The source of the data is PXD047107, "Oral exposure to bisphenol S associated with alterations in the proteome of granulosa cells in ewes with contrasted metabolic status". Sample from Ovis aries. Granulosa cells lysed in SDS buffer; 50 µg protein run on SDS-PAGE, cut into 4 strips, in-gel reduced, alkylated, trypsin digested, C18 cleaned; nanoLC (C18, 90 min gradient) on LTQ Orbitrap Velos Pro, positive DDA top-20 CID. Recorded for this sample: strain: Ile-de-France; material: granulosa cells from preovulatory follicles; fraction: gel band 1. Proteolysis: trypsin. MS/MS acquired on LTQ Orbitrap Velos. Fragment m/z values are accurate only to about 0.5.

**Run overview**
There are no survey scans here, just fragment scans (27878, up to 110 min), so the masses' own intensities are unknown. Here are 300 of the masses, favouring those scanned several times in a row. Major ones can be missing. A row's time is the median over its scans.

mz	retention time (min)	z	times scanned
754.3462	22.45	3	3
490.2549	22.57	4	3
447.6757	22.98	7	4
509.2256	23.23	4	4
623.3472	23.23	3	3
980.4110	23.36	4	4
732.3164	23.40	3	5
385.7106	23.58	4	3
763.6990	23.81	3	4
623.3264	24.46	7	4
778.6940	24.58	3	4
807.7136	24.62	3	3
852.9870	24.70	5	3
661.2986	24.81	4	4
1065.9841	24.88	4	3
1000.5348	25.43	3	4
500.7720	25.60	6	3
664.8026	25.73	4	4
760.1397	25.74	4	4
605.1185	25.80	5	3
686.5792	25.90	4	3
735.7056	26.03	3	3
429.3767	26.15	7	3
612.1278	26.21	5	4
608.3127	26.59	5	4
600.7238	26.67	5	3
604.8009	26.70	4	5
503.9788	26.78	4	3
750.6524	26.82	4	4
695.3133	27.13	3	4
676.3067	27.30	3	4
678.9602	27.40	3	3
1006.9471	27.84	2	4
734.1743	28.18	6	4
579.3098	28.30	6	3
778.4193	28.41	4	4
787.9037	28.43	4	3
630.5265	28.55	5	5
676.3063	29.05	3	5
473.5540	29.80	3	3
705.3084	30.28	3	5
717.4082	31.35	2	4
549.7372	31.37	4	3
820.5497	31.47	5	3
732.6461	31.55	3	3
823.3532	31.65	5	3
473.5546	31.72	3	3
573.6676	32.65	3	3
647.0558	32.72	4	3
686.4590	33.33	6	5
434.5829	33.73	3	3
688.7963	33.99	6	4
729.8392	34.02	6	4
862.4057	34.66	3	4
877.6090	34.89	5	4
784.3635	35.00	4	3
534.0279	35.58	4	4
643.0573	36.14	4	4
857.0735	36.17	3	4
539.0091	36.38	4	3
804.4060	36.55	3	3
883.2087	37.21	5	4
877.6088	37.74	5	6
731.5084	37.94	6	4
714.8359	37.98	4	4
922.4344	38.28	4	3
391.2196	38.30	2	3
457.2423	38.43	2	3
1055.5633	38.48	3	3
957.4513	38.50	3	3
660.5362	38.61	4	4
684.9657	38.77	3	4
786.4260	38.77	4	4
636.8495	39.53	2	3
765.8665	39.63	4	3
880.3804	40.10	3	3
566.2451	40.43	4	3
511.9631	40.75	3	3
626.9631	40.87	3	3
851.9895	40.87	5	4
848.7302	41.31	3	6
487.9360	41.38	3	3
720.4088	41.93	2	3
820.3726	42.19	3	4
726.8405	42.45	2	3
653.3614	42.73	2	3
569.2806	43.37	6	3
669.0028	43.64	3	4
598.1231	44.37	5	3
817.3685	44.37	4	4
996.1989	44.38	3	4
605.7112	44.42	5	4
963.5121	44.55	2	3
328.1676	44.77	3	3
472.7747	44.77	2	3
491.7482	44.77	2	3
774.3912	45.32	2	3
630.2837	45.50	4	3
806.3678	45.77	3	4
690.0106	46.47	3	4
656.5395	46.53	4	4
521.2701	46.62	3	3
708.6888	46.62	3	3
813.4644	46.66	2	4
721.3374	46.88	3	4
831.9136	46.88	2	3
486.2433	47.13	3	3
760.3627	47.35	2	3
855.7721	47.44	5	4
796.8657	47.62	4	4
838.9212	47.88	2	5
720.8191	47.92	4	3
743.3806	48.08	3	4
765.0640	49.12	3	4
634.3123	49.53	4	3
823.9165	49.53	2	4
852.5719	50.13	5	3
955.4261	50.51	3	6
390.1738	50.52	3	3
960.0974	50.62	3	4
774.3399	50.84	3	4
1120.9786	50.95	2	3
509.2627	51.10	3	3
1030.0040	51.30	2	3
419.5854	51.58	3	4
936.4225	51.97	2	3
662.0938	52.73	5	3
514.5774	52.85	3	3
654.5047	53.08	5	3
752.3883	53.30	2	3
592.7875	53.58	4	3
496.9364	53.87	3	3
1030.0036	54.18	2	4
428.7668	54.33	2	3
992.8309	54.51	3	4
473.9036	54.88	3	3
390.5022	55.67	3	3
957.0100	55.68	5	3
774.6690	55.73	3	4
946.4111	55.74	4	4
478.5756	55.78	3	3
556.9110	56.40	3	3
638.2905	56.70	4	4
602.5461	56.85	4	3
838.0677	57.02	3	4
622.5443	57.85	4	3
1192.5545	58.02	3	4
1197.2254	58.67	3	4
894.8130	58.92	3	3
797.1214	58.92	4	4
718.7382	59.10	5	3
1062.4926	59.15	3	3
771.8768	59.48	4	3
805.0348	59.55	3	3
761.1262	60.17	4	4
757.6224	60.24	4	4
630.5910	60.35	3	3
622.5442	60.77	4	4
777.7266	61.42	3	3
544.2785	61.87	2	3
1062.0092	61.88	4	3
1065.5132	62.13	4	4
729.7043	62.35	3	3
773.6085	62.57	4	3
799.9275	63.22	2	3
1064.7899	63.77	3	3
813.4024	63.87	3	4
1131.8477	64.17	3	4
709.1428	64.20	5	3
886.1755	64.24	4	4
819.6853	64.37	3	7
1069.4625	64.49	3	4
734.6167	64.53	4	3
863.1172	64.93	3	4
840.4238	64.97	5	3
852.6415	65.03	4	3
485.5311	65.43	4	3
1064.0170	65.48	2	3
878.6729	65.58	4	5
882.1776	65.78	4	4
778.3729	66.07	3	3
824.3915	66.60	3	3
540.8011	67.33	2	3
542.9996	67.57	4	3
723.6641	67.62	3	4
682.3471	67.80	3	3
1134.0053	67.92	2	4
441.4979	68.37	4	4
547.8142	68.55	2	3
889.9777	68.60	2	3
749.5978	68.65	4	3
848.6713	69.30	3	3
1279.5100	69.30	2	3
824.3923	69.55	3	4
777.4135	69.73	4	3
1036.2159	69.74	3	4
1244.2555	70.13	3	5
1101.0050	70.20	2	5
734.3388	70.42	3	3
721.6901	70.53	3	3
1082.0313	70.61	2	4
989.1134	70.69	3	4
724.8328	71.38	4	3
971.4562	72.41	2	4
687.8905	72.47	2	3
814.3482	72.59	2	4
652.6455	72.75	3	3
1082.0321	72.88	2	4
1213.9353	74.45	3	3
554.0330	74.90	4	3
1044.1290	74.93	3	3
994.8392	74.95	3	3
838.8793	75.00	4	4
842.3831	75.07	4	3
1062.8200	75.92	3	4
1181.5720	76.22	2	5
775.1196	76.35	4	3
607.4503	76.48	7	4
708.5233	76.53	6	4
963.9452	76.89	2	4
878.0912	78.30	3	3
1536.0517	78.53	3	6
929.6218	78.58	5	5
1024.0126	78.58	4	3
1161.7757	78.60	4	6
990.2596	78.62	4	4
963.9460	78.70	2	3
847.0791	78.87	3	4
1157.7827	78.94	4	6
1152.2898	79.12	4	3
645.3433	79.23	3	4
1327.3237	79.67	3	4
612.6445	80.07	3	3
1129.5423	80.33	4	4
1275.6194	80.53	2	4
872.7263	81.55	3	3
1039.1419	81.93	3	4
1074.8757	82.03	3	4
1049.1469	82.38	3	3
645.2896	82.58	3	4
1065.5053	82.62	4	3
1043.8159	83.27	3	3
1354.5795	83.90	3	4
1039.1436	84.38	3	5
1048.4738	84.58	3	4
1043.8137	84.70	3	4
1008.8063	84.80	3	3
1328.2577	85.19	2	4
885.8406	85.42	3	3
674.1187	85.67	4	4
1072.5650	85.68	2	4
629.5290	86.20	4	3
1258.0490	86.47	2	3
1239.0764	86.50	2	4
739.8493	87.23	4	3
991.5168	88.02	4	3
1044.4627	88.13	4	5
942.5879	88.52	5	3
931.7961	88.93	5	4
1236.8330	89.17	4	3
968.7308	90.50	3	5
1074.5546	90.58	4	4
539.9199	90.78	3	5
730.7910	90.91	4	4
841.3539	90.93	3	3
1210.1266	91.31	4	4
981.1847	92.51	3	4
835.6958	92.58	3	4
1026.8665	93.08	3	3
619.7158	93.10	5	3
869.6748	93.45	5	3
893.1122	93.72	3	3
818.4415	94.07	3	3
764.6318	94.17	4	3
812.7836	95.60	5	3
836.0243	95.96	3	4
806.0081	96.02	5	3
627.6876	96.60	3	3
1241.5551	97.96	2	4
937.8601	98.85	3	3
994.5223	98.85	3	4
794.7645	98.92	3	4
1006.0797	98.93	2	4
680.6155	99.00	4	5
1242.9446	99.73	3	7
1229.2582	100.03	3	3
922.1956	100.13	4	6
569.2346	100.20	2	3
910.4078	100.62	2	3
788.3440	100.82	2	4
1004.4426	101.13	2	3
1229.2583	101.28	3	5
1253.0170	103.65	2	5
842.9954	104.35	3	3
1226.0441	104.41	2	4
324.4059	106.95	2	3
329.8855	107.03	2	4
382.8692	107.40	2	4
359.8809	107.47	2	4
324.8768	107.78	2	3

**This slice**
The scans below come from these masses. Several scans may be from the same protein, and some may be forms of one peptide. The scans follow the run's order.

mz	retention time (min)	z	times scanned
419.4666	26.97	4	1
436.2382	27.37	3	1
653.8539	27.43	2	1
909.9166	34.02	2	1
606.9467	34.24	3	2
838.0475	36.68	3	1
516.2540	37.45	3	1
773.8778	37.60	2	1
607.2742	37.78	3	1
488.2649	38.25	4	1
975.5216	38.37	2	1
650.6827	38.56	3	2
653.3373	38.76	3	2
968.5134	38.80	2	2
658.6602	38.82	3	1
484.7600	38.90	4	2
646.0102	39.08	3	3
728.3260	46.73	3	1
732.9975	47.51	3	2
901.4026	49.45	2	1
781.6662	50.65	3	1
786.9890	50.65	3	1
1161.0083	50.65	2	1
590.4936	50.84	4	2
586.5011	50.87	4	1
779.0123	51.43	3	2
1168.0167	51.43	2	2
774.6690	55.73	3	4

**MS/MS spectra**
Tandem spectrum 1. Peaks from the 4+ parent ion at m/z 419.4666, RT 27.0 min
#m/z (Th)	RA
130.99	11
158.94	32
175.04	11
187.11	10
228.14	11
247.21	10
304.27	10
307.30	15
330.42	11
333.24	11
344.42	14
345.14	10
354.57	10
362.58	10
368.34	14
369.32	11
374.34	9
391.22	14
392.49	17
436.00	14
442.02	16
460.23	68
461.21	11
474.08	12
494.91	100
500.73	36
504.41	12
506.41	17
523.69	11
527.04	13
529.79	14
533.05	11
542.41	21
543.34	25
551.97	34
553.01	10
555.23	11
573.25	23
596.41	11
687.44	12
Peak identities: -
Putative IDs: none found

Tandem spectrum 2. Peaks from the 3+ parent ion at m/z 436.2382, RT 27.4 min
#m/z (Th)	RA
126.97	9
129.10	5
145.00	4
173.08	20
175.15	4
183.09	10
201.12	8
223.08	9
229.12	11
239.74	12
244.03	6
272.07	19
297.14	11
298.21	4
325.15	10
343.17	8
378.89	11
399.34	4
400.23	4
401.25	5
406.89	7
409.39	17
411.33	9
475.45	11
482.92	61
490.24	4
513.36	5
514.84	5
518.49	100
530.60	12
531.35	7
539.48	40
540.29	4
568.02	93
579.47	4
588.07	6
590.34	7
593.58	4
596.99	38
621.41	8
Peak identities: 475.45 y4 | 590.34 y5 +D | 409.39 y7(2+) +VK | 482.92 y8(2+) +F | 518.49 y9(2+) +A | 568.02 y10(2+) +V | 378.89 y10(3+) | 173.08 b2 +GD | 272.07 b3 +V | 343.17 b4 +A | 490.24 b5 +F | 531.35 b10(2+) | 129.10 y1-18 | 325.15 b4-18 | 145.00 a2 | 229.12 y2-17 or y4-18(2+)
Putative IDs:
1. GDVAFVKDQTVK (0.99)
Source protein: Signal recognition particle receptor subunit beta (JEQ12_001804, A0A836AQP3)

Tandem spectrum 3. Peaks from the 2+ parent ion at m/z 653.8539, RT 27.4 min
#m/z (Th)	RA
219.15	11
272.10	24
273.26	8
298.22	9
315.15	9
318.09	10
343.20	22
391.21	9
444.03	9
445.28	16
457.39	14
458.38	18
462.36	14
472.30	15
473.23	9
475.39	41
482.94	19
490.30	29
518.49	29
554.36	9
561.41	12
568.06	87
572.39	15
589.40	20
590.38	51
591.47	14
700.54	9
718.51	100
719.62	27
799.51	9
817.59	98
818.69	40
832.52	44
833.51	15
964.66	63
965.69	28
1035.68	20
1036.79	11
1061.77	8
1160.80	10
Same neutral mass as scan 2, at another charge and at about the same time. The peaks in common include scan 2's b3, b4, b5, y4, y5, y8(2+), y9(2+) and y10(2+).
Peak identities: 475.39 y4 | 590.38 y5 +D | 718.51 y6 +K | 817.59 y7 +V | 964.66 y8 +F | 482.94 y8(2+) | 1035.68 y9 +A | 518.49 y9(2+) | 568.06 y10(2+) +V | 272.10 b3 +GDV | 343.20 b4 +A | 490.30 b5 +F | 589.40 b6 +V | 832.52 b8 +KD | 1160.80 b11 +QTV | 457.39 y4-18 | 458.38 y4-17 | 799.51 y7-18 | 472.30 b5-18 | 462.36 a5 | 561.41 a6 | 700.54 y6-18 or b7-17 | 591.47 y5 M+1 | 719.62 y6 M+1 | 818.69 y7 M+1 | 833.51 b8 M+1 | 965.69 y8 M+1 | 1036.79 y9 M+1
Putative IDs:
1. GDVAFVKDQTVK (0.99)
Source protein: Signal recognition particle receptor subunit beta (JEQ12_001804, A0A836AQP3)

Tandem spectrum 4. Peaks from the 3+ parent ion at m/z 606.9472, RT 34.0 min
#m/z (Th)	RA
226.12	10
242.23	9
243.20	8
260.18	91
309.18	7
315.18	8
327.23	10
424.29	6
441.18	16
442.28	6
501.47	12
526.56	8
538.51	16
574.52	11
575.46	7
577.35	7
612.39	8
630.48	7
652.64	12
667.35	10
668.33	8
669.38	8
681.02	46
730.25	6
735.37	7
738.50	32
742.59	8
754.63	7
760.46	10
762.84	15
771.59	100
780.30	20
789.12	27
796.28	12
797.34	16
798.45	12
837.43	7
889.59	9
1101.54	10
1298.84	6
Peak identities: 260.18 y2 +LK | 574.52 y5 +AKD | 760.46 y6 +W | 889.59 y7 +E | 538.51 y9(2+) +GE | 652.64 y11(2+) +NN | 681.02 y12(2+) +G | 738.50 y13(2+) +D | 789.12 y14(2+) +T | 526.56 y14(3+) | 630.48 b6 | 242.23 y2-18 | 742.59 y6-18 | 226.12 b2-17 | 327.23 b3-17 | 441.18 b4-18 | 612.39 b6-18 | 771.59 b14-18(2+)
Putative IDs:
1. QNTDGNNGEEWAKDLK (0.99)
Source protein: Signal recognition particle receptor subunit beta (JEQ12_001804, A0A836AQP3)

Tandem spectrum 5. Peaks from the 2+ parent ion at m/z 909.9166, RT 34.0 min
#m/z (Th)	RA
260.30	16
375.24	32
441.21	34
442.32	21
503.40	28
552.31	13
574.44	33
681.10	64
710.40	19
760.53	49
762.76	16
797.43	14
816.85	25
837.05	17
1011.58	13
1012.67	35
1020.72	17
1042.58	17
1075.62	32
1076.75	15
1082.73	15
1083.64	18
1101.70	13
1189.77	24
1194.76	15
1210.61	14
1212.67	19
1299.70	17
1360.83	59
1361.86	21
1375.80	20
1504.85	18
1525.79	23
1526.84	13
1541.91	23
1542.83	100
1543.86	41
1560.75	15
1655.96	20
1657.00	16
Same neutral mass as scan 4, at another charge and at about the same time. Recurring here: that scan's y2, y5, y6 and y12(2+).
Peak identities: 260.30 y2 +LK | 375.24 y3 +D | 503.40 y4 +K | 574.44 y5 +A | 760.53 y6 +W | 1075.62 y9 +GEE | 1189.77 y10 +N | 1360.83 y12 +GN | 681.10 y12(2+) | 441.21 b4-18 | 837.05 b15(2+) or y15-18(2+) | 1076.75 y9 M+1 | 1361.86 y12 M+1
Putative IDs:
1. QNTDGNNGEEWAKDLK (0.99)
Source protein: Signal recognition particle receptor subunit beta (JEQ12_001804, A0A836AQP3)

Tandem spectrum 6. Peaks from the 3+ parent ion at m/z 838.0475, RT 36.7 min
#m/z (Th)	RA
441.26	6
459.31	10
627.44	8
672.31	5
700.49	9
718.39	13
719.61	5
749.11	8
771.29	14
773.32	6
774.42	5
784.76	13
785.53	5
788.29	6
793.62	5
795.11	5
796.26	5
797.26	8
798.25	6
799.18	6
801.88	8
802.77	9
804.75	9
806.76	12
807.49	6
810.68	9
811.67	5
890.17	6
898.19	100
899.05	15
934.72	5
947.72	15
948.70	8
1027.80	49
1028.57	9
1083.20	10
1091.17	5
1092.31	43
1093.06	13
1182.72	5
Peak identities: 627.44 y10(2+) | 749.11 y12(2+) +NE | 898.19 y15(2+) +PNS | 947.72 y16(2+) +V | 1027.80 y17(2+) +C(+57.02) | 1092.31 y18(2+) +E | 459.31 b5 | 718.39 b7 +C(+57.02)V | 1083.20 y18-18(2+) | 441.26 b5-18 | 771.29 y7 or y19(3+)
Putative IDs:
1. GSGKEC(+57.02)VPNSNERYYGYTGAFR (0.90)
Source protein: Signal recognition particle receptor subunit beta (JEQ12_001804, A0A836AQP3)

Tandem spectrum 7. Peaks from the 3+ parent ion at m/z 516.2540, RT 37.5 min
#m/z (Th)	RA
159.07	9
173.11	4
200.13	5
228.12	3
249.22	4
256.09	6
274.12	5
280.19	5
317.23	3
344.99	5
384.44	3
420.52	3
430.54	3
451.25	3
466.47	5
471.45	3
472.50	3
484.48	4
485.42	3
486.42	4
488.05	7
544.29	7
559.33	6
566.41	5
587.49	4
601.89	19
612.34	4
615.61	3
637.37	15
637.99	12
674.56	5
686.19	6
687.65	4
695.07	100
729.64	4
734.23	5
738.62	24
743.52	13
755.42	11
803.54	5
Peak identities: 559.33 y5 | 280.19 y5(2+) | 544.29 y9(2+) | 601.89 y10(2+) +D | 637.37 y11(2+) +A | 695.07 y12(2+) +D | 738.62 y13(2+) +S | 274.12 b3 +ASD | 256.09 b3-18
Putative IDs:
1. ASDADLNWN(+0.98)NLKGK (0.90)
Source protein: Signal recognition particle receptor subunit beta (JEQ12_001804, A0A836AQP3)

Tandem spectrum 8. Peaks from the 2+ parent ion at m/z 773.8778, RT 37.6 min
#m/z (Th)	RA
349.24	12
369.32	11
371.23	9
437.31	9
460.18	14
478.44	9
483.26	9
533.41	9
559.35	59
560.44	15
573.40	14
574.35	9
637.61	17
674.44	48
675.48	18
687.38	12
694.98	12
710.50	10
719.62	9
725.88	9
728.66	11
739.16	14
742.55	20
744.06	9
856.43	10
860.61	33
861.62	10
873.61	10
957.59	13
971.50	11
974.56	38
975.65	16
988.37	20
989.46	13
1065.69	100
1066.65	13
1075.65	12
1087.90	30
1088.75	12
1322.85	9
The same neutral mass as scan 7, in a different charge state and at about the same time. Shared peaks include scan 7's y5, y11(2+) and y12(2+).
Peak identities: 559.35 y5 | 674.44 y6 +N(+0.98) | 860.61 y7 +W | 974.56 y8 +N | 637.61 y11(2+) +ADL | 694.98 y12(2+) +D | 460.18 b5 | 573.40 b6 +L | 687.38 b7 +N | 873.61 b8 +W | 988.37 b9 +N(+0.98) | 957.59 y8-17 | 856.43 b8-17 | 971.50 b9-17 | 560.44 y5 M+1 | 675.48 y6 M+1 | 861.62 y7 M+1 | 975.65 y8 M+1 | 989.46 b9 M+1
Putative IDs:
1. ASDADLNWN(+0.98)NLKGK (0.98)
Source protein: Signal recognition particle receptor subunit beta (JEQ12_001804, A0A836AQP3)

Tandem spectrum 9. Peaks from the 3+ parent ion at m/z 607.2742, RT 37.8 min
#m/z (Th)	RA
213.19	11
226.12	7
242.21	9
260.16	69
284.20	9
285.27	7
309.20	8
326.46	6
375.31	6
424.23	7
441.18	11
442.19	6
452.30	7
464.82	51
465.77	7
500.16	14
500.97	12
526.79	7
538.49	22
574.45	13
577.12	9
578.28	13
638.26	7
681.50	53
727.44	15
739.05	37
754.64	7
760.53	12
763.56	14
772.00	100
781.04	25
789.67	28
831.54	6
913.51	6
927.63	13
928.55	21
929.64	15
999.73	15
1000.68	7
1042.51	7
Against scan 4, the neutral mass is about 0.98 Da heavier. Recurring here: scan 4's y2, y5, y6, y9(2+), y12(2+) and y14(3+).
Peak identities: 260.16 y2 +LK | 375.31 y3 +D | 574.45 y5 +AK | 760.53 y6 +W | 538.49 y9(2+) +GEE | 681.50 y12(2+) +GNN(+0.98) | 739.05 y13(2+) +D | 789.67 y14(2+) +T | 526.79 y14(3+) | 781.04 b14(2+) | 242.21 y2-18 | 226.12 b2-17 | 441.18 b4-18 | 727.44 b7-18 | 913.51 b9-18 | 1042.51 b10-18 | 772.00 b14-18(2+)
Putative IDs:
1. QNTDGNN(+0.98)GEEWAKDLK (0.75)
2. QNTDGN(+0.98)NGEEWAKDLK (0.10)
Source protein: Signal recognition particle receptor subunit beta (JEQ12_001804, A0A836AQP3)

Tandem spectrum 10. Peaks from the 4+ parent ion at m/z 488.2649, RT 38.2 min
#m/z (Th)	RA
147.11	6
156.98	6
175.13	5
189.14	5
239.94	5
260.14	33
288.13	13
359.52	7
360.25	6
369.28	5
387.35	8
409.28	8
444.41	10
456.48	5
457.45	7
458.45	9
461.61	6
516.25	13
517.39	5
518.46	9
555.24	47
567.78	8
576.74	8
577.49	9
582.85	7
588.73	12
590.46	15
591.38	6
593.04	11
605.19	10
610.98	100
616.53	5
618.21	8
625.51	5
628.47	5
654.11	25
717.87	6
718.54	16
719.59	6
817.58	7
Relative to scan 3, this peptide measures about 643.34 Da heavier. Recurring here: that scan's y5, y6, y7 and y9(2+).
Peak identities: 590.46 y5 | 718.54 y6 +K | 817.58 y7 +V | 518.46 y9(2+) +AF | 625.51 y11(2+) +DV | 654.11 y12(2+) +G | 555.24 y15(3+) +VEK | 593.04 y16(3+) +L | 288.13 b2 +C(+71.04)L | 387.35 b3 +V | 458.45 b8(2+) | 457.45 y4-18 | 369.28 b3-18 | 260.14 a2 | 516.25 b4 or y14-18(3+) | 591.38 y5 M+1 | 719.59 y6 M+1
Putative IDs:
1. C(+71.04)LVEKGDVAFVKDQTVK (0.90)
Source protein: Signal recognition particle receptor subunit beta (JEQ12_001804, A0A836AQP3)

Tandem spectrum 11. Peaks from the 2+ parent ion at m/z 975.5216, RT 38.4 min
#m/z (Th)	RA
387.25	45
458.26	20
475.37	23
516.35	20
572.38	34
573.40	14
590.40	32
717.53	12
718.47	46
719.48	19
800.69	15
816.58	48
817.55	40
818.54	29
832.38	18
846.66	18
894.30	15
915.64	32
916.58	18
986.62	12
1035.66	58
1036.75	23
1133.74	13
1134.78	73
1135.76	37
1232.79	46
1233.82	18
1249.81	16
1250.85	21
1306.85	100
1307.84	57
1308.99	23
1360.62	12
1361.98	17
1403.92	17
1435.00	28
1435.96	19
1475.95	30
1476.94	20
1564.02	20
The same neutral mass as scan 10, in a different charge state and at about the same time. Shared peaks include scan 10's b3, y5 and y6.
Peak identities: 475.37 y4 | 590.40 y5 +D | 718.47 y6 +K | 1035.66 y9 +AFV | 1134.78 y10 +V | 1249.81 y11 +D | 1306.85 y12 +G | 1435.00 y13 +K | 1564.02 y14 +E | 832.38 y15(2+) +V | 387.25 b3 +C(+71.04)LV | 516.35 b4 +E | 816.58 b7 +KGD | 915.64 b8 +V | 986.62 b9 +A | 1133.74 b10 +F | 1232.79 b11 +V | 1475.95 b13 +KD | 572.38 y5-18 | 458.26 b8(2+) or y4-17 | 719.48 y6 M+1 | 916.58 b8 M+1 | 1036.75 y9 M+1 | 1135.76 y10 M+1 | 1233.82 b11 M+1 | 1307.84 y12 M+1 | 1435.96 y13 M+1 | 1476.94 b13 M+1
Putative IDs:
1. C(+71.04)LVEKGDVAFVKDQTVK (0.70)
Source protein: Signal recognition particle receptor subunit beta (JEQ12_001804, A0A836AQP3), if the peptide is right

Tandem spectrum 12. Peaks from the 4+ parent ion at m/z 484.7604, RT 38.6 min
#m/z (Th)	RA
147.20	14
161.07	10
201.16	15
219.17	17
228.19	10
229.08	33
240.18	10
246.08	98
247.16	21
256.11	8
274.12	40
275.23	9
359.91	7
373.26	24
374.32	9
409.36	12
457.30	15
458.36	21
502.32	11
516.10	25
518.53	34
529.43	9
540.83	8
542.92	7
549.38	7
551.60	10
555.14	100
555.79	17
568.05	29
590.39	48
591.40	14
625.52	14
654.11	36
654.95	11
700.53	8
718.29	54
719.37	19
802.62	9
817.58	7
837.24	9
Relative to scan 10, the neutral mass is about 14.02 Da lighter. Recurring here: scan 10's y5, y7, y9(2+), y11(2+), y12(2+) and y15(3+). Moved by the same mass: scan 10's b2 to 274.12, b3 to 373.26.
Peak identities: 147.20 y1 +K | 590.39 y5 | 359.91 y6(2+) +K | 817.58 y7 +V | 409.36 y7(2+) | 518.53 y9(2+) +AF | 568.05 y10(2+) +V | 625.52 y11(2+) +D | 654.11 y12(2+) +G | 555.14 y15(3+) +VEK | 274.12 b2 +C(+57.02)L | 373.26 b3 +V | 502.32 b4 +E | 228.19 y2-18 | 457.30 y4-18 | 458.36 y4-17 | 700.53 y6-18 | 256.11 b2-18 | 246.08 y2 or a2 | 718.29 y13(2+) or y6 | 374.32 b3 M+1 | 591.40 y5 M+1
Putative IDs:
1. C(+57.02)LVEKGDVAFVKDQTVK (0.99)
Source protein: Signal recognition particle receptor subunit beta (JEQ12_001804, A0A836AQP3)

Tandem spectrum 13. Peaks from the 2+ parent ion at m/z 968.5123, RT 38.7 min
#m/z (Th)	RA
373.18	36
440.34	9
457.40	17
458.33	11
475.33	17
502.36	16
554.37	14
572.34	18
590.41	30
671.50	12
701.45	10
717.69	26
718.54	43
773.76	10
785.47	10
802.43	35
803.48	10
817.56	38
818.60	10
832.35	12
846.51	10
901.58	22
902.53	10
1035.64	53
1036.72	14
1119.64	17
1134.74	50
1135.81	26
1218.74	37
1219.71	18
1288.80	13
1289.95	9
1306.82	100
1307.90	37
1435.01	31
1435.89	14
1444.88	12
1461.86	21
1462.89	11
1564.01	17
Same neutral mass as scan 12, at another charge and at about the same time. Recurring here: scan 12's b3, b4, y5 and y7.
Peak identities: 475.33 y4 | 590.41 y5 +D | 718.54 y6 +K | 817.56 y7 +V | 1035.64 y9 +AF | 1134.74 y10 +V | 1306.82 y12 +GD | 1435.01 y13 +K | 1564.01 y14 +E | 832.35 y15(2+) +V | 373.18 b3 +C(+57.02)LV | 502.36 b4 +E | 802.43 b7 +KGD | 901.58 b8 +V | 1119.64 b10 +AF | 1218.74 b11 +V | 1461.86 b13 +KD | 457.40 y4-18 | 572.34 y5-18 | 701.45 y6-17 | 1288.80 y12-18 | 773.76 y14-18(2+) | 785.47 b7-17 | 1444.88 b13-17 | 803.48 b7 M+1 | 818.60 y7 M+1 | 902.53 b8 M+1 | 1036.72 y9 M+1 | 1135.81 y10 M+1 | 1219.71 b11 M+1 | 1289.95 y12-18 M+1 | 1307.90 y12 M+1 | 1435.89 y13 M+1 | 1462.89 b13 M+1
Putative IDs:
1. C(+57.02)LVEKGDVAFVKDQTVK (0.99)
Source protein: Signal recognition particle receptor subunit beta (JEQ12_001804, A0A836AQP3)

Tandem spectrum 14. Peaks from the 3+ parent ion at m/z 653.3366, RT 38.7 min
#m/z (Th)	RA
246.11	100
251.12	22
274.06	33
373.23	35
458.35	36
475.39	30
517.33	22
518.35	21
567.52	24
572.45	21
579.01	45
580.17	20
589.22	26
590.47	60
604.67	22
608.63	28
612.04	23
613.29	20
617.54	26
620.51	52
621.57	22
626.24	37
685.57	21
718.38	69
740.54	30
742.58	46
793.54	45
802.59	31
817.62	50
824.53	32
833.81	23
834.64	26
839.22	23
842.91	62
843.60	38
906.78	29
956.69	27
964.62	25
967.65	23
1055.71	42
Relative to scan 12, this peptide measures about 21.98 Da heavier. Shared peaks include that scan's b2, b3, y5 and y7.
Peak identities: 475.39 y4 | 590.47 y5 +D | 718.38 y6 +K | 817.62 y7 +V | 964.62 y8 +F | 793.54 y14(2+) | 842.91 y15(2+) +V | 274.06 b2 +C(+57.02)L | 373.23 b3 +V | 824.53 b7 | 742.58 b13(2+) | 906.78 b16(2+) +QTV | 572.45 y5-18 | 612.04 b11-18(2+) | 246.11 y2 or a2
Putative IDs:
1. C(+57.02)LVEKGDVAFVKDQTVK plus a sodium ion in place of a proton (+21.982 Da), site not determined (0.90)
Source protein: Signal recognition particle receptor subunit beta (JEQ12_001804, A0A836AQP3)

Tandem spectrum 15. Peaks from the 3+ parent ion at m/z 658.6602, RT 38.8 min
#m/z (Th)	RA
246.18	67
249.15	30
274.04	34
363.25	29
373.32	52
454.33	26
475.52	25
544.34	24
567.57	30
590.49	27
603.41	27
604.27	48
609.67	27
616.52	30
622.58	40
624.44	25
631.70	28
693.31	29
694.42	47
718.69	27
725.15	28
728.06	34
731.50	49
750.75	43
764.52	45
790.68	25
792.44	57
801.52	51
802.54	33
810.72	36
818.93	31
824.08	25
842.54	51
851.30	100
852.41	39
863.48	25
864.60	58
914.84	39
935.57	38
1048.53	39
Compared with scan 12, the neutral mass is about 37.95 Da heavier. The peaks in common include scan 12's b2, b3 and y5.
Peak identities: 246.18 y2 +VK | 475.52 y4 +QT | 590.49 y5 +D | 801.52 y14(2+) | 851.30 y15(2+) +V | 274.04 b2 +C(+57.02)L | 373.32 b3 +V | 725.15 b6 +E(+37.95)KG | 363.25 b6(2+) | 693.31 b12(2+) | 750.75 b13(2+) +D | 914.84 b16(2+) +QTV
Putative IDs:
1. C(+57.02)LVEKGDVAFVKDQTVK and a calcium ion in place of two protons (+37.947 Da), position not fixed by the fragments (0.90)
Source protein: Signal recognition particle receptor subunit beta (JEQ12_001804, A0A836AQP3)

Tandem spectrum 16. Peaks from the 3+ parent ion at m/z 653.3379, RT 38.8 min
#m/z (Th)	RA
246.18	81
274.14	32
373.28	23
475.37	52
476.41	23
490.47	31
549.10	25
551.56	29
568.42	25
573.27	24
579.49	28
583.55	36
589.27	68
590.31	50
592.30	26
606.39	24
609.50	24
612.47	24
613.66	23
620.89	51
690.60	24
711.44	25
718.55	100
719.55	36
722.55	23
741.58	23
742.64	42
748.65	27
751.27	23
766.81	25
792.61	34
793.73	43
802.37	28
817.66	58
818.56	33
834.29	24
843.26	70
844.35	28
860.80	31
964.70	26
The same precursor as scan 14 and at about the same time. Recurring here: scan 14's b3, b13(2+), y4, y6, y7, y8, y14(2+) and y15(2+).
Peak identities: 475.37 y4 | 718.55 y6 +KD | 817.66 y7 +V | 964.70 y8 +F | 793.73 y14(2+) | 843.26 y15(2+) +V | 274.14 b2 +C(+57.02)L | 373.28 b3 +V | 620.89 b11(2+) | 742.64 b13(2+) +KD | 573.27 y5-17 | 246.18 y2 or a2 | 476.41 y4 M+1 | 719.55 y6 M+1 | 818.56 y7 M+1
Putative IDs:
1. C(+57.02)LVEKGDVAFVKDQTVK with a sodium ion in place of a proton (+21.982 Da) (unlocalised) (0.90)
Source protein: Signal recognition particle receptor subunit beta (JEQ12_001804, A0A836AQP3)

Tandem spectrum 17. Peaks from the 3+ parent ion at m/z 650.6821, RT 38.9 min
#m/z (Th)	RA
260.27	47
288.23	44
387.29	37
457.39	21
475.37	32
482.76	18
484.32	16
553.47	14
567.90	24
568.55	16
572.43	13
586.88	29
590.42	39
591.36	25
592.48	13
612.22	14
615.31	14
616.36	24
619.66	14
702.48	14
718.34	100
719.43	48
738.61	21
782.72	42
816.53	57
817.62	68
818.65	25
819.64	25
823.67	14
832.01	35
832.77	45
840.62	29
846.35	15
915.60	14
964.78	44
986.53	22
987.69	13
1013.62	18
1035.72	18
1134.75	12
Same neutral mass as scan 10, at another charge. The peaks in common include that scan's b2, b3, y5 and y7.
Peak identities: 475.37 y4 | 590.42 y5 +D | 817.62 y7 +VK | 964.78 y8 +F | 482.76 y8(2+) | 1035.72 y9 +A | 1134.75 y10 +V | 782.72 y14(2+) | 832.01 y15(2+) +V | 288.23 b2 +C(+71.04)L | 387.29 b3 +V | 816.53 b7 | 915.60 b8 +V | 986.53 b9 +A | 738.61 b13(2+) | 457.39 y4-18 | 572.43 y5-18 | 260.27 a2 | 718.34 y6 or y13(2+) | 818.65 y7 M+1 | 987.69 b9 M+1
Putative IDs:
1. C(+71.04)LVEKGDVAFVKDQTVK (0.75)
Source protein: Signal recognition particle receptor subunit beta (JEQ12_001804, A0A836AQP3), if the peptide is right

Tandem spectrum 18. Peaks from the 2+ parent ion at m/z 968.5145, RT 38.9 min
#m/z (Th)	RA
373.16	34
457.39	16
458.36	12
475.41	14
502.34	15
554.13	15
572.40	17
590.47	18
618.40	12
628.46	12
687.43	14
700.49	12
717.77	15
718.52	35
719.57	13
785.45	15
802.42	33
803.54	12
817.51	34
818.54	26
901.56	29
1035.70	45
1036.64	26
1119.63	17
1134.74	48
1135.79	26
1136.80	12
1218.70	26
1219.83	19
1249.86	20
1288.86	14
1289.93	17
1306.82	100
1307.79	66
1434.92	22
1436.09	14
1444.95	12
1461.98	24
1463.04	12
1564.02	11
The same neutral mass as scan 12, in a different charge state and at about the same time. Recurring here: scan 12's b3, b4, y5 and y7.
Peak identities: 475.41 y4 | 590.47 y5 +D | 718.52 y6 +K | 817.51 y7 +V | 1035.70 y9 +AF | 1134.74 y10 +V | 1249.86 y11 +D | 1306.82 y12 +G | 1434.92 y13 +K | 1564.02 y14 +E | 373.16 b3 +C(+57.02)LV | 502.34 b4 +E | 687.43 b6 +KG | 802.42 b7 +D | 901.56 b8 +V | 1119.63 b10 +AF | 1218.70 b11 +V | 1461.98 b13 +KD | 457.39 y4-18 | 572.40 y5-18 | 700.49 y6-18 | 1288.86 y12-18 | 785.45 b7-17 | 719.57 y6 M+1 | 803.54 b7 M+1 | 1036.64 y9 M+1 | 1135.79 y10 M+1 | 1219.83 b11 M+1 | 1307.79 y12 M+1 | 1436.09 y13 M+1 | 1463.04 b13 M+1
Putative IDs:
1. C(+57.02)LVEKGDVAFVKDQTVK (0.99)
Source protein: Signal recognition particle receptor subunit beta (JEQ12_001804, A0A836AQP3)

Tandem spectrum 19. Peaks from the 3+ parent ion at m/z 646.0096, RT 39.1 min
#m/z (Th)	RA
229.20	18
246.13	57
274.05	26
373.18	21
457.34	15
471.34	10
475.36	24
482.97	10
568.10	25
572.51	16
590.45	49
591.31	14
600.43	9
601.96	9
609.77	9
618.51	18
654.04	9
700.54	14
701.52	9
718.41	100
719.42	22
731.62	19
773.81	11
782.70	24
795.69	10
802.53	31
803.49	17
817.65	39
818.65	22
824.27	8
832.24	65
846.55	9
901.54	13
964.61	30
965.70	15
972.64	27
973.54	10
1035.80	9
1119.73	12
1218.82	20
The same neutral mass as scan 13, in a different charge state and at about the same time. Shared peaks include scan 13's b10, b11, y4, y5, y6, y7, y9 and y15(2+).
Peak identities: 475.36 y4 | 590.45 y5 +D | 718.41 y6 +K | 817.65 y7 +V | 964.61 y8 +F | 482.97 y8(2+) | 1035.80 y9 +A | 568.10 y10(2+) +V | 654.04 y12(2+) +GD | 782.70 y14(2+) +EK | 832.24 y15(2+) +V | 274.05 b2 +C(+57.02)L | 373.18 b3 +V | 802.53 b7 | 901.54 b8 +V | 972.64 b9 +A | 1119.73 b10 +F | 1218.82 b11 +V | 609.77 b11(2+) | 731.62 b13(2+) +KD | 795.69 b14(2+) +Q | 229.20 y2-17 | 457.34 y4-18 | 700.54 y6-18 | 246.13 y2 or a2 | 591.31 y5 M+1 | 719.42 y6 M+1 | 803.49 b7 M+1 | 818.65 y7 M+1 | 965.70 y8 M+1 | 973.54 b9 M+1
Putative IDs:
1. C(+57.02)LVEKGDVAFVKDQTVK (0.99)
Source protein: Signal recognition particle receptor subunit beta (JEQ12_001804, A0A836AQP3)

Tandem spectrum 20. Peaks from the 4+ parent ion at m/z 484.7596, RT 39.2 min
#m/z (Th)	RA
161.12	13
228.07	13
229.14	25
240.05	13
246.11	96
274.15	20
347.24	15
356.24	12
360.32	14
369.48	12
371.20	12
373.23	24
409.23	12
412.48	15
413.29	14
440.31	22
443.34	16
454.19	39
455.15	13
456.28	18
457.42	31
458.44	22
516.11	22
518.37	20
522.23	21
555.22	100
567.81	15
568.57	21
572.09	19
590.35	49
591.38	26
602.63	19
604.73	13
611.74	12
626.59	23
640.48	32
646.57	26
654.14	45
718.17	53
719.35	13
Same neutral mass as scan 19, at another charge and at about the same time. Recurring here: scan 19's b2, b3, y5, y10(2+) and y12(2+).
Peak identities: 347.24 y3 +TVK | 590.35 y5 +DQ | 409.23 y7(2+) +VK | 518.37 y9(2+) +AF | 567.81 y10(2+) +V | 654.14 y12(2+) +GD | 718.17 y13(2+) +K | 555.22 y15(3+) +VE | 274.15 b2 +C(+57.02)L | 373.23 b3 +V | 229.14 y2-17 | 246.11 y2 or a2
Putative IDs:
1. C(+57.02)LVEKGDVAFVKDQTVK (0.99)
Source protein: Signal recognition particle receptor subunit beta (JEQ12_001804, A0A836AQP3)

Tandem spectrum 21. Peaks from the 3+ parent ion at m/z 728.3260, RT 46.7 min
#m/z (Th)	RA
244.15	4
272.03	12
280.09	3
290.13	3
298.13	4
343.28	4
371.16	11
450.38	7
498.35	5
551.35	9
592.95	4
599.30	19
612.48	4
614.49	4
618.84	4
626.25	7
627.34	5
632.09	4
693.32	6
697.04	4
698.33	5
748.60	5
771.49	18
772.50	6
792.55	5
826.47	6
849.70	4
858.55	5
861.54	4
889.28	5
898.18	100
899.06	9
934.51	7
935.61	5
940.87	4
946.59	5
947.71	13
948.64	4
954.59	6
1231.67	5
Peak identities: 450.38 y4 | 551.35 y5 +T | 771.49 y7 +GY | 934.51 y8 +Y | 792.55 y13(2+) | 849.70 y14(2+) +N | 898.18 y15(2+) +P | 599.30 y15(3+) | 947.71 y16(2+) +V | 290.13 b2 +EC(+57.02) | 272.03 b2-18 | 371.16 b3-18 | 1231.67 b10-18 | 858.55 b14-18(2+) | 772.50 y7 M+1 | 935.61 y8 M+1
Putative IDs:
1. EC(+57.02)VPNSNERYYGYTGAFR (0.99)
Source protein: Signal recognition particle receptor subunit beta (JEQ12_001804, A0A836AQP3)

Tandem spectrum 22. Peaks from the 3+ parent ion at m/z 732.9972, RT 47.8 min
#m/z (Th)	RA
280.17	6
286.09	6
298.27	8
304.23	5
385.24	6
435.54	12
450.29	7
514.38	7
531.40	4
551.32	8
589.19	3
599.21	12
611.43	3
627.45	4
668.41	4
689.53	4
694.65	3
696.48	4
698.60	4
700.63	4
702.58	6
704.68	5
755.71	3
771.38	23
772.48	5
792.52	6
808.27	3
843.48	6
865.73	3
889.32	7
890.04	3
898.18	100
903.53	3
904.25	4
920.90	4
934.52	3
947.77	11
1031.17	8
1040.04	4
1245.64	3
Peak identities: 450.29 y4 | 551.32 y5 +T | 771.38 y7 +GY | 934.52 y8 +Y | 627.45 y10(2+) +RY | 792.52 y13(2+) +SNE | 898.18 y15(2+) +PN | 599.21 y15(3+) | 947.77 y16(2+) +V | 286.09 b2-18 | 385.24 b3-18 | 1245.64 b10-18 | 772.48 y7 M+1
Putative IDs:
1. E(+14.02)C(+57.02)VPNSNERYYGYTGAFR (0.40)
Source protein: Signal recognition particle receptor subunit beta (JEQ12_001804, A0A836AQP3), if the peptide is right

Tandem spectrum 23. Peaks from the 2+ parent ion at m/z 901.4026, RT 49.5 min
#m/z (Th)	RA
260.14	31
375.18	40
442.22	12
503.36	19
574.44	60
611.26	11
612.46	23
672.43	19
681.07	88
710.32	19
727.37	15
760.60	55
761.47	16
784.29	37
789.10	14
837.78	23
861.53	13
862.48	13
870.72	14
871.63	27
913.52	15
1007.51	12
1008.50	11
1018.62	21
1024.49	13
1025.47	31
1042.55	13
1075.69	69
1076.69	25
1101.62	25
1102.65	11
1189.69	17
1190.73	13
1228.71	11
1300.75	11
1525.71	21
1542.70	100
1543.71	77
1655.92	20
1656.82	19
Relative to scan 5, the neutral mass is about 17.03 Da lighter. The peaks in common include scan 5's y2, y3, y4, y5, y6, y9, y10 and y12(2+).
Peak identities: 260.14 y2 +LK | 375.18 y3 +D | 503.36 y4 +K | 574.44 y5 +A | 760.60 y6 +W | 1018.62 y8 +EE | 1075.69 y9 +G | 1189.69 y10 +N | 681.07 y12(2+) +GN | 789.10 y14(2+) +TD | 442.22 b4 | 727.37 b7 +GNN | 784.29 b8 +G | 913.52 b9 +E | 1042.55 b10 +E | 1228.71 b11 +W | 1542.70 b14 +AKD | 1655.92 b15 +L | 871.63 y7-18 | 710.32 b7-17 | 1024.49 b10-18 | 1025.47 b10-17 | 1525.71 b14-17 | 761.47 y6 M+1 | 1076.69 y9 M+1 | 1190.73 y10 M+1 | 1543.71 b14 M+1 | 1656.82 b15 M+1
Putative IDs:
1. (-17.03)-QNTDGNNGEEWAKDLK (0.99)
Source protein: Signal recognition particle receptor subunit beta (JEQ12_001804, A0A836AQP3)

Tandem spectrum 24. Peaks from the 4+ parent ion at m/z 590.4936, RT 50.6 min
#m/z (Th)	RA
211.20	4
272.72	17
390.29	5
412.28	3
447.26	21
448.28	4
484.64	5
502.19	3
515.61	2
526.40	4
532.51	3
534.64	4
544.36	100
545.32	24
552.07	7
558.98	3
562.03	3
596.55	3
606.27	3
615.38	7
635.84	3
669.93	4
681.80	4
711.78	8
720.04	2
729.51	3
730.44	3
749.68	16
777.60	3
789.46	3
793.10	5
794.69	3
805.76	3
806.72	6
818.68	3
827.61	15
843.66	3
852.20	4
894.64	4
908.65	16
Peak identities: 390.29 y3 +SQR | 447.26 y4 +G | 544.36 y5 +P | 272.72 y5(2+) | 615.38 y6 +A | 711.78 y18(3+) | 749.68 y19(3+) +N | 502.19 b4 | 793.10 b13(2+) | 908.65 b15(2+) +C(+57.02)A | 526.40 y5-18 | 211.20 b2-17 | 448.28 y4 M+1 | 545.32 y5 M+1
Putative IDs:
1. INNC(+57.02)KFDEYFSAGC(+57.02)APGSQR and a potassium ion in place of a proton (+37.956 Da), position not fixed by the fragments (0.40)
Source protein: Signal recognition particle receptor subunit beta (JEQ12_001804, A0A836AQP3), if the peptide is right

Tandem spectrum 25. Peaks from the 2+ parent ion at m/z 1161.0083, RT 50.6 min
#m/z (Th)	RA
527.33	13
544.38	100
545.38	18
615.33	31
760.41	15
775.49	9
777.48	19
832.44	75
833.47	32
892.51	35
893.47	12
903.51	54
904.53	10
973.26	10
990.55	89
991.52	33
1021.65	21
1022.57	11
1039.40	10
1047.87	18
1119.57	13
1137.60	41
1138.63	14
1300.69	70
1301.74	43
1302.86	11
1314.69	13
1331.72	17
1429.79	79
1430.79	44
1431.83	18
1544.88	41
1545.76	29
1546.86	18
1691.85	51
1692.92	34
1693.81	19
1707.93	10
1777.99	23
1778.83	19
Peak identities: 544.38 y5 | 615.33 y6 +A | 775.49 y7 +C(+57.02) | 832.44 y8 +G | 903.51 y9 +A | 990.55 y10 +S | 1137.60 y11 +F | 1300.69 y12 +Y | 1429.79 y13 +E | 1544.88 y14 +D | 1691.85 y15 +F | 1047.87 y18(2+) +NC(+57.02)K | 777.48 b6 | 892.51 b7 +D | 1021.65 b8 +E | 1331.72 b10 +YF | 1777.99 b15 | 527.33 y5-17 | 1119.57 y11-18 | 760.41 b6-17 | 1314.69 b10-17 | 545.38 y5 M+1 | 833.47 y8 M+1 | 893.47 b7 M+1 | 904.53 y9 M+1 | 991.52 y10 M+1 | 1022.57 b8 M+1 | 1138.63 y11 M+1 | 1301.74 y12 M+1 | 1430.79 y13 M+1 | 1545.76 y14 M+1 | 1692.92 y15 M+1 | 1778.83 b15 M+1
Putative IDs:
1. INNC(+57.02)KFDEYFSAGC(+57.02)APGSQR (0.99)
Source protein: Signal recognition particle receptor subunit beta (JEQ12_001804, A0A836AQP3)

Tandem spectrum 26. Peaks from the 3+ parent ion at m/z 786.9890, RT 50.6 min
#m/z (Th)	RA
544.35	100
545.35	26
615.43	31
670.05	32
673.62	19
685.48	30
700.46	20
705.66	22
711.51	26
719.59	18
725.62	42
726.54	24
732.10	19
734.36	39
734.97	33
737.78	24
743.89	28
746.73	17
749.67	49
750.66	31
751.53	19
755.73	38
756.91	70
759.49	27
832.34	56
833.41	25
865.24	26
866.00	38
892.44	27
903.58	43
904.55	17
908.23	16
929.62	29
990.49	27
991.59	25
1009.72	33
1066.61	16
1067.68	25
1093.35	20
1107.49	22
Against scan 25, this peptide measures about 37.94 Da heavier. Recurring here: scan 25's b7, y5, y6, y8, y9 and y10. Shifted by that mass, divided by the ion's charge: that scan's y18(2+) to 1066.61.
Peak identities: 544.35 y5 | 615.43 y6 +A | 832.34 y8 +GC(+57.02) | 903.58 y9 +A | 990.49 y10 +S | 734.36 y13(2+) +E(+37.95)YF | 865.24 y15(2+) +FD | 929.62 y16(2+) +K | 1009.72 y17(2+) +C(+57.02) | 673.62 y17(3+) | 1066.61 y18(2+) +N | 711.51 y18(3+) | 749.67 y19(3+) +N | 892.44 b7 | 685.48 b10(2+) +E(+37.95)YF | 759.49 b6-18 | 545.35 y5 M+1 | 833.41 y8 M+1 | 904.55 y9 M+1
Putative IDs:
1. INNC(+57.02)KFDEYFSAGC(+57.02)APGSQR plus a calcium ion in place of two protons (+37.947 Da), site not determined (0.90)
Source protein: Signal recognition particle receptor subunit beta (JEQ12_001804, A0A836AQP3)

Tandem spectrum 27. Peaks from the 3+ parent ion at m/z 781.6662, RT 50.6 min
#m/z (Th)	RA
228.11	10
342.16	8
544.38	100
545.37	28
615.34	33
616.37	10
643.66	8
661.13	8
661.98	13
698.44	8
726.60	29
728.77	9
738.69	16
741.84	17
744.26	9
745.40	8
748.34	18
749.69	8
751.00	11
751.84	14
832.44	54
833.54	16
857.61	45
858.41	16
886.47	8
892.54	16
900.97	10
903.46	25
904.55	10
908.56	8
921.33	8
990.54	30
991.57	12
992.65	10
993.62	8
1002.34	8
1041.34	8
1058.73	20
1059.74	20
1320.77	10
Compared with scan 25, this peptide measures about 21.97 Da heavier. Shared peaks include that scan's b7, y5, y6, y8, y9 and y10. Shifted by that mass, divided by the ion's charge: scan 25's y18(2+) to 1058.73.
Peak identities: 544.38 y5 | 615.34 y6 +A | 832.44 y8 +GC(+57.02) | 903.46 y9 +A | 990.54 y10 +S | 726.60 y13(2+) +E(+21.98)YF | 857.61 y15(2+) +FD | 921.33 y16(2+) +K | 1058.73 y18(2+) +NC(+57.02) | 744.26 y19(3+) +N | 228.11 b2 +IN | 342.16 b3 +N | 892.54 b7 | 886.47 y9-17 | 545.37 y5 M+1 | 616.37 y6 M+1 | 833.54 y8 M+1 | 904.55 y9 M+1 | 991.57 y10 M+1
Putative IDs:
1. INNC(+57.02)KFDEYFSAGC(+57.02)APGSQR + a sodium ion in place of a proton (+21.982 Da) (site open) (0.90)
Source protein: Signal recognition particle receptor subunit beta (JEQ12_001804, A0A836AQP3)

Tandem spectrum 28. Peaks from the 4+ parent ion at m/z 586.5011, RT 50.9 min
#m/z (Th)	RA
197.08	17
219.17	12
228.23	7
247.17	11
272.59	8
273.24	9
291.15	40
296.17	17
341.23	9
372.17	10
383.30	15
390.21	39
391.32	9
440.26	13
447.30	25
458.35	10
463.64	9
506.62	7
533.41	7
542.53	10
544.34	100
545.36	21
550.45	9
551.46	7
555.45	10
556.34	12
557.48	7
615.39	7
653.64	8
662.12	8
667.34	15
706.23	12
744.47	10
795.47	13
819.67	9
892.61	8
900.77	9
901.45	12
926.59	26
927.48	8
Peak identities: -
Putative IDs: no reliable match

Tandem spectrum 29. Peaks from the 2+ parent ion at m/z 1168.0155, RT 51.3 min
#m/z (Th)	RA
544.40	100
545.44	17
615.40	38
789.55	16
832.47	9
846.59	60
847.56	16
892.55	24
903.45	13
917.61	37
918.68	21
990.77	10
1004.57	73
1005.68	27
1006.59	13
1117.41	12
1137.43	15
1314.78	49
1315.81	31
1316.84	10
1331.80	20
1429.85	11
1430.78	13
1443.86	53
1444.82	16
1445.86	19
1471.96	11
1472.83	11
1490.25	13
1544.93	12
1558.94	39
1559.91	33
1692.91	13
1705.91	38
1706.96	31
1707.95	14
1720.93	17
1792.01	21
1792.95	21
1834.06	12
Relative to scan 25, this peptide measures about 14.01 Da heavier. The peaks in common include that scan's b7, b10, y5 and y6. Shifted by that mass: that scan's b15 to 1792.01, y7 to 789.55, y8 to 846.59, y9 to 917.61, y10 to 1004.57.
Peak identities: 544.40 y5 | 615.40 y6 +A | 789.55 y7 +C(+71.04) | 846.59 y8 +G | 917.61 y9 +A | 1004.57 y10 +S | 1314.78 y12 +YF | 1443.86 y13 +E | 1558.94 y14 +D | 1705.91 y15 +F | 1834.06 y16 +K | 892.55 b7 | 1331.80 b10 +EYF | 1720.93 b14 | 1792.01 b15 +A | 1472.83 b12-17 | 1692.91 a14 | 545.44 y5 M+1 | 847.56 y8 M+1 | 918.68 y9 M+1 | 1005.68 y10 M+1 | 1315.81 y12 M+1 | 1444.82 y13 M+1 | 1559.91 y14 M+1 | 1706.96 y15 M+1 | 1792.95 b15 M+1
Putative IDs:
1. INNC(+57.02)KFDEYFSAGC(+71.04)APGSQR (0.85)
Source protein: Signal recognition particle receptor subunit beta (JEQ12_001804, A0A836AQP3)

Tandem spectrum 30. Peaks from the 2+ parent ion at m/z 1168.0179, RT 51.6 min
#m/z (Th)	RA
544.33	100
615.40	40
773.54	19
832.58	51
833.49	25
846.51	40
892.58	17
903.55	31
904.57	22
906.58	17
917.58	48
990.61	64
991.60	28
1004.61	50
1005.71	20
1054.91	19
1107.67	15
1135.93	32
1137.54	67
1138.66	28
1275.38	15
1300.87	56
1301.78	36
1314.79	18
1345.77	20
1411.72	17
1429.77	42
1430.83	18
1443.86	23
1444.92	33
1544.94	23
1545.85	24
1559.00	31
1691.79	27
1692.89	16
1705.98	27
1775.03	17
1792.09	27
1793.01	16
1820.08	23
The same precursor as scan 29 and at about the same time. A modification may sit on another residue here, which would move the fragments between the two sites. The peaks in common include scan 29's b15, y5 and y6.
Peak identities: 544.33 y5 | 615.40 y6 +A | 832.58 y8 +GC(+57.02) | 903.55 y9 +A | 990.61 y10 +S | 1137.54 y11 +F | 1300.87 y12 +Y | 1429.77 y13 +E | 1544.94 y14 +D | 1691.79 y15 +F | 846.51 y15(2+) | 1820.08 y16 +K | 1054.91 y18(2+) +NC(+71.04) | 906.58 b7 | 1345.77 b10 +EYF | 1792.09 b15 | 1411.72 y13-18 | 773.54 b6-18 | 1775.03 b15-17 | 833.49 y8 M+1 | 904.57 y9 M+1 | 991.60 y10 M+1 | 1138.66 y11 M+1 | 1301.78 y12 M+1 | 1430.83 y13 M+1 | 1545.85 y14 M+1 | 1692.89 y15 M+1 | 1793.01 b15 M+1
Putative IDs:
1. INNC(+71.04)KFDEYFSAGC(+57.02)APGSQR (0.70)
Source protein: Signal recognition particle receptor subunit beta (JEQ12_001804, A0A836AQP3), if the peptide is right

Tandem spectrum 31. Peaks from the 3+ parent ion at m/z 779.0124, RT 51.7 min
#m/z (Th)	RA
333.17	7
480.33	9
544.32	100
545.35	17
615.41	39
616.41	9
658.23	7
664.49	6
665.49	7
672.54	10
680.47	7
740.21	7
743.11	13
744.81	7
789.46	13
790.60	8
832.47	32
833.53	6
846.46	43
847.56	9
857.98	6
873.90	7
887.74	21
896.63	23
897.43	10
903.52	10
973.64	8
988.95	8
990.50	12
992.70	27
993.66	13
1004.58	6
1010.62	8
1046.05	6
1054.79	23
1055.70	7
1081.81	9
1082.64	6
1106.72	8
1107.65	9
Peak identities: 544.32 y5 | 615.41 y6 +A | 832.47 y8 +GC(+57.02) | 903.52 y9 +A | 990.50 y10 +S | 1054.79 y18(2+) | 896.63 b15(2+) | 973.64 b17(2+) +PG | 664.49 b10-18(2+) | 545.35 y5 M+1 | 616.41 y6 M+1 | 833.53 y8 M+1
Putative IDs:
1. INNC(+57.02)KFDE(+14.02)YFSAGC(+57.02)APGSQR (0.15)
2. INNC(+57.02)K(+14.02)FDEYFSAGC(+57.02)APGSQR (0.15)
3. INNC(+57.02)KFD(+14.02)EYFSAGC(+57.02)APGSQR (0.10)
Source protein: Signal recognition particle receptor subunit beta (JEQ12_001804, A0A836AQP3), if the peptide is right

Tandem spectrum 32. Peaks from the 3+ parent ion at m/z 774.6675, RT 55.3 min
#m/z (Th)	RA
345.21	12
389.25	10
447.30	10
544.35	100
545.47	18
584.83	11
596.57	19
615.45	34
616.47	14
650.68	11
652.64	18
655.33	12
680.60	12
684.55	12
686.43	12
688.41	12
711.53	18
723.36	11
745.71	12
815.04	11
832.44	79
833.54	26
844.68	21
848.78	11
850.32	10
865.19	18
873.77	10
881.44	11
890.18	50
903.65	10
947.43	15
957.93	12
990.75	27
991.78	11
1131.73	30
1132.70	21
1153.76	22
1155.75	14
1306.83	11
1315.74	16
Peak identities: 447.30 y4 | 544.35 y5 +P | 615.45 y6 +A | 832.44 y8 +GC(+57.02) | 903.65 y9 +A | 650.68 y12(2+) +YFS | 990.75 y17(2+) | 745.71 b12(2+) | 890.18 b15(2+) +GC(+57.02)A | 957.93 b17-18(2+) | 545.47 y5 M+1 | 616.47 y6 M+1 | 833.54 y8 M+1
Putative IDs:
1. IN(+0.98)NC(+57.02)KFDEYFSAGC(+57.02)APGSQR (0.50)
2. INN(+0.98)C(+57.02)KFDEYFSAGC(+57.02)APGSQR (0.35)
Source protein: Signal recognition particle receptor subunit beta (JEQ12_001804, A0A836AQP3)

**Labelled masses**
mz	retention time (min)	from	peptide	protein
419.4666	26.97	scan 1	unlabelled	-
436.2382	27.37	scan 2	GDVAFVKDQTVK	Signal recognition particle receptor subunit beta (A0A836AQP3)
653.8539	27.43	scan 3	GDVAFVKDQTVK	Signal recognition particle receptor subunit beta (A0A836AQP3)
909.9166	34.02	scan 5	QNTDGNNGEEWAKDLK	Signal recognition particle receptor subunit beta (A0A836AQP3)
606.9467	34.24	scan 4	QNTDGNNGEEWAKDLK	Signal recognition particle receptor subunit beta (A0A836AQP3)
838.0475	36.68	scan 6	GSGKEC(+57.02)VPNSNERYYGYTGAFR	Signal recognition particle receptor subunit beta (A0A836AQP3)
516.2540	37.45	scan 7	ASDADLNWN(+0.98)NLKGK	Signal recognition particle receptor subunit beta (A0A836AQP3)
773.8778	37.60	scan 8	ASDADLNWN(+0.98)NLKGK	Signal recognition particle receptor subunit beta (A0A836AQP3)
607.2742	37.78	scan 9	QNTDGNN(+0.98)GEEWAKDLK (site uncertain)	Signal recognition particle receptor subunit beta (A0A836AQP3)
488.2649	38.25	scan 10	C(+71.04)LVEKGDVAFVKDQTVK	Signal recognition particle receptor subunit beta (A0A836AQP3)
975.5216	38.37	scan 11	C(+71.04)LVEKGDVAFVKDQTVK (uncertain)	Signal recognition particle receptor subunit beta (A0A836AQP3), if the peptide is right
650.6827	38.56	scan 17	C(+71.04)LVEKGDVAFVKDQTVK (uncertain)	Signal recognition particle receptor subunit beta (A0A836AQP3), if the peptide is right
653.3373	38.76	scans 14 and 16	C(+57.02)LVEKGDVAFVKDQTVK with a sodium ion in place of a proton (+21.982 Da) (unlocalised)	Signal recognition particle receptor subunit beta (A0A836AQP3)
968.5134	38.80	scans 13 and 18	C(+57.02)LVEKGDVAFVKDQTVK	Signal recognition particle receptor subunit beta (A0A836AQP3)
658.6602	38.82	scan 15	C(+57.02)LVEKGDVAFVKDQTVK with a calcium ion in place of two protons (+37.947 Da) (unlocalised)	Signal recognition particle receptor subunit beta (A0A836AQP3)
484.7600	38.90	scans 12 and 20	C(+57.02)LVEKGDVAFVKDQTVK	Signal recognition particle receptor subunit beta (A0A836AQP3)
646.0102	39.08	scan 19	C(+57.02)LVEKGDVAFVKDQTVK	Signal recognition particle receptor subunit beta (A0A836AQP3)
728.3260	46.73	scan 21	EC(+57.02)VPNSNERYYGYTGAFR	Signal recognition particle receptor subunit beta (A0A836AQP3)
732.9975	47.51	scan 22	E(+14.02)C(+57.02)VPNSNERYYGYTGAFR (only a guess)	Signal recognition particle receptor subunit beta (A0A836AQP3), if the peptide is right
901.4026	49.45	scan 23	(-17.03)-QNTDGNNGEEWAKDLK	Signal recognition particle receptor subunit beta (A0A836AQP3)
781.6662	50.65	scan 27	INNC(+57.02)KFDEYFSAGC(+57.02)APGSQR with a sodium ion in place of a proton (+21.982 Da) (unlocalised)	Signal recognition particle receptor subunit beta (A0A836AQP3)
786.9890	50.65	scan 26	INNC(+57.02)KFDEYFSAGC(+57.02)APGSQR with a calcium ion in place of two protons (+37.947 Da); the site is not settled	Signal recognition particle receptor subunit beta (A0A836AQP3)
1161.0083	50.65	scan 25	INNC(+57.02)KFDEYFSAGC(+57.02)APGSQR	Signal recognition particle receptor subunit beta (A0A836AQP3)
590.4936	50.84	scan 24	INNC(+57.02)KFDEYFSAGC(+57.02)APGSQR + a potassium ion in place of a proton (+37.956 Da) (site open) (only a guess)	Signal recognition particle receptor subunit beta (A0A836AQP3), if the peptide is right
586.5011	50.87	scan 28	unlabelled	-
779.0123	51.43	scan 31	INNC(+57.02)KFDE(+14.02)YFSAGC(+57.02)APGSQR (only a guess)	Signal recognition particle receptor subunit beta (A0A836AQP3), if the peptide is right
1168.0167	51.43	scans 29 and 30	INNC(+57.02)KFDEYFSAGC(+71.04)APGSQR	Signal recognition particle receptor subunit beta (A0A836AQP3)
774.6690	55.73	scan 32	IN(+0.98)NC(+57.02)KFDEYFSAGC(+57.02)APGSQR (site uncertain)	Signal recognition particle receptor subunit beta (A0A836AQP3)

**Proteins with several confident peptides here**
- Scans 2, 3, 4, 5, 6, 7, 8, 9, 10, 12, 13, 14, 15, 16, 18, 19, 20, 21, 23, 25, 26, 27, 29 and 32: 7 peptides of Signal recognition particle receptor subunit beta (JEQ12_001804, A0A836AQP3). These scans cover residues 1135-1148, 1172-1191 and 1205-1259 of its 1662 residues. Scans 11, 17, 22, 24, 30 and 31 may belong here too.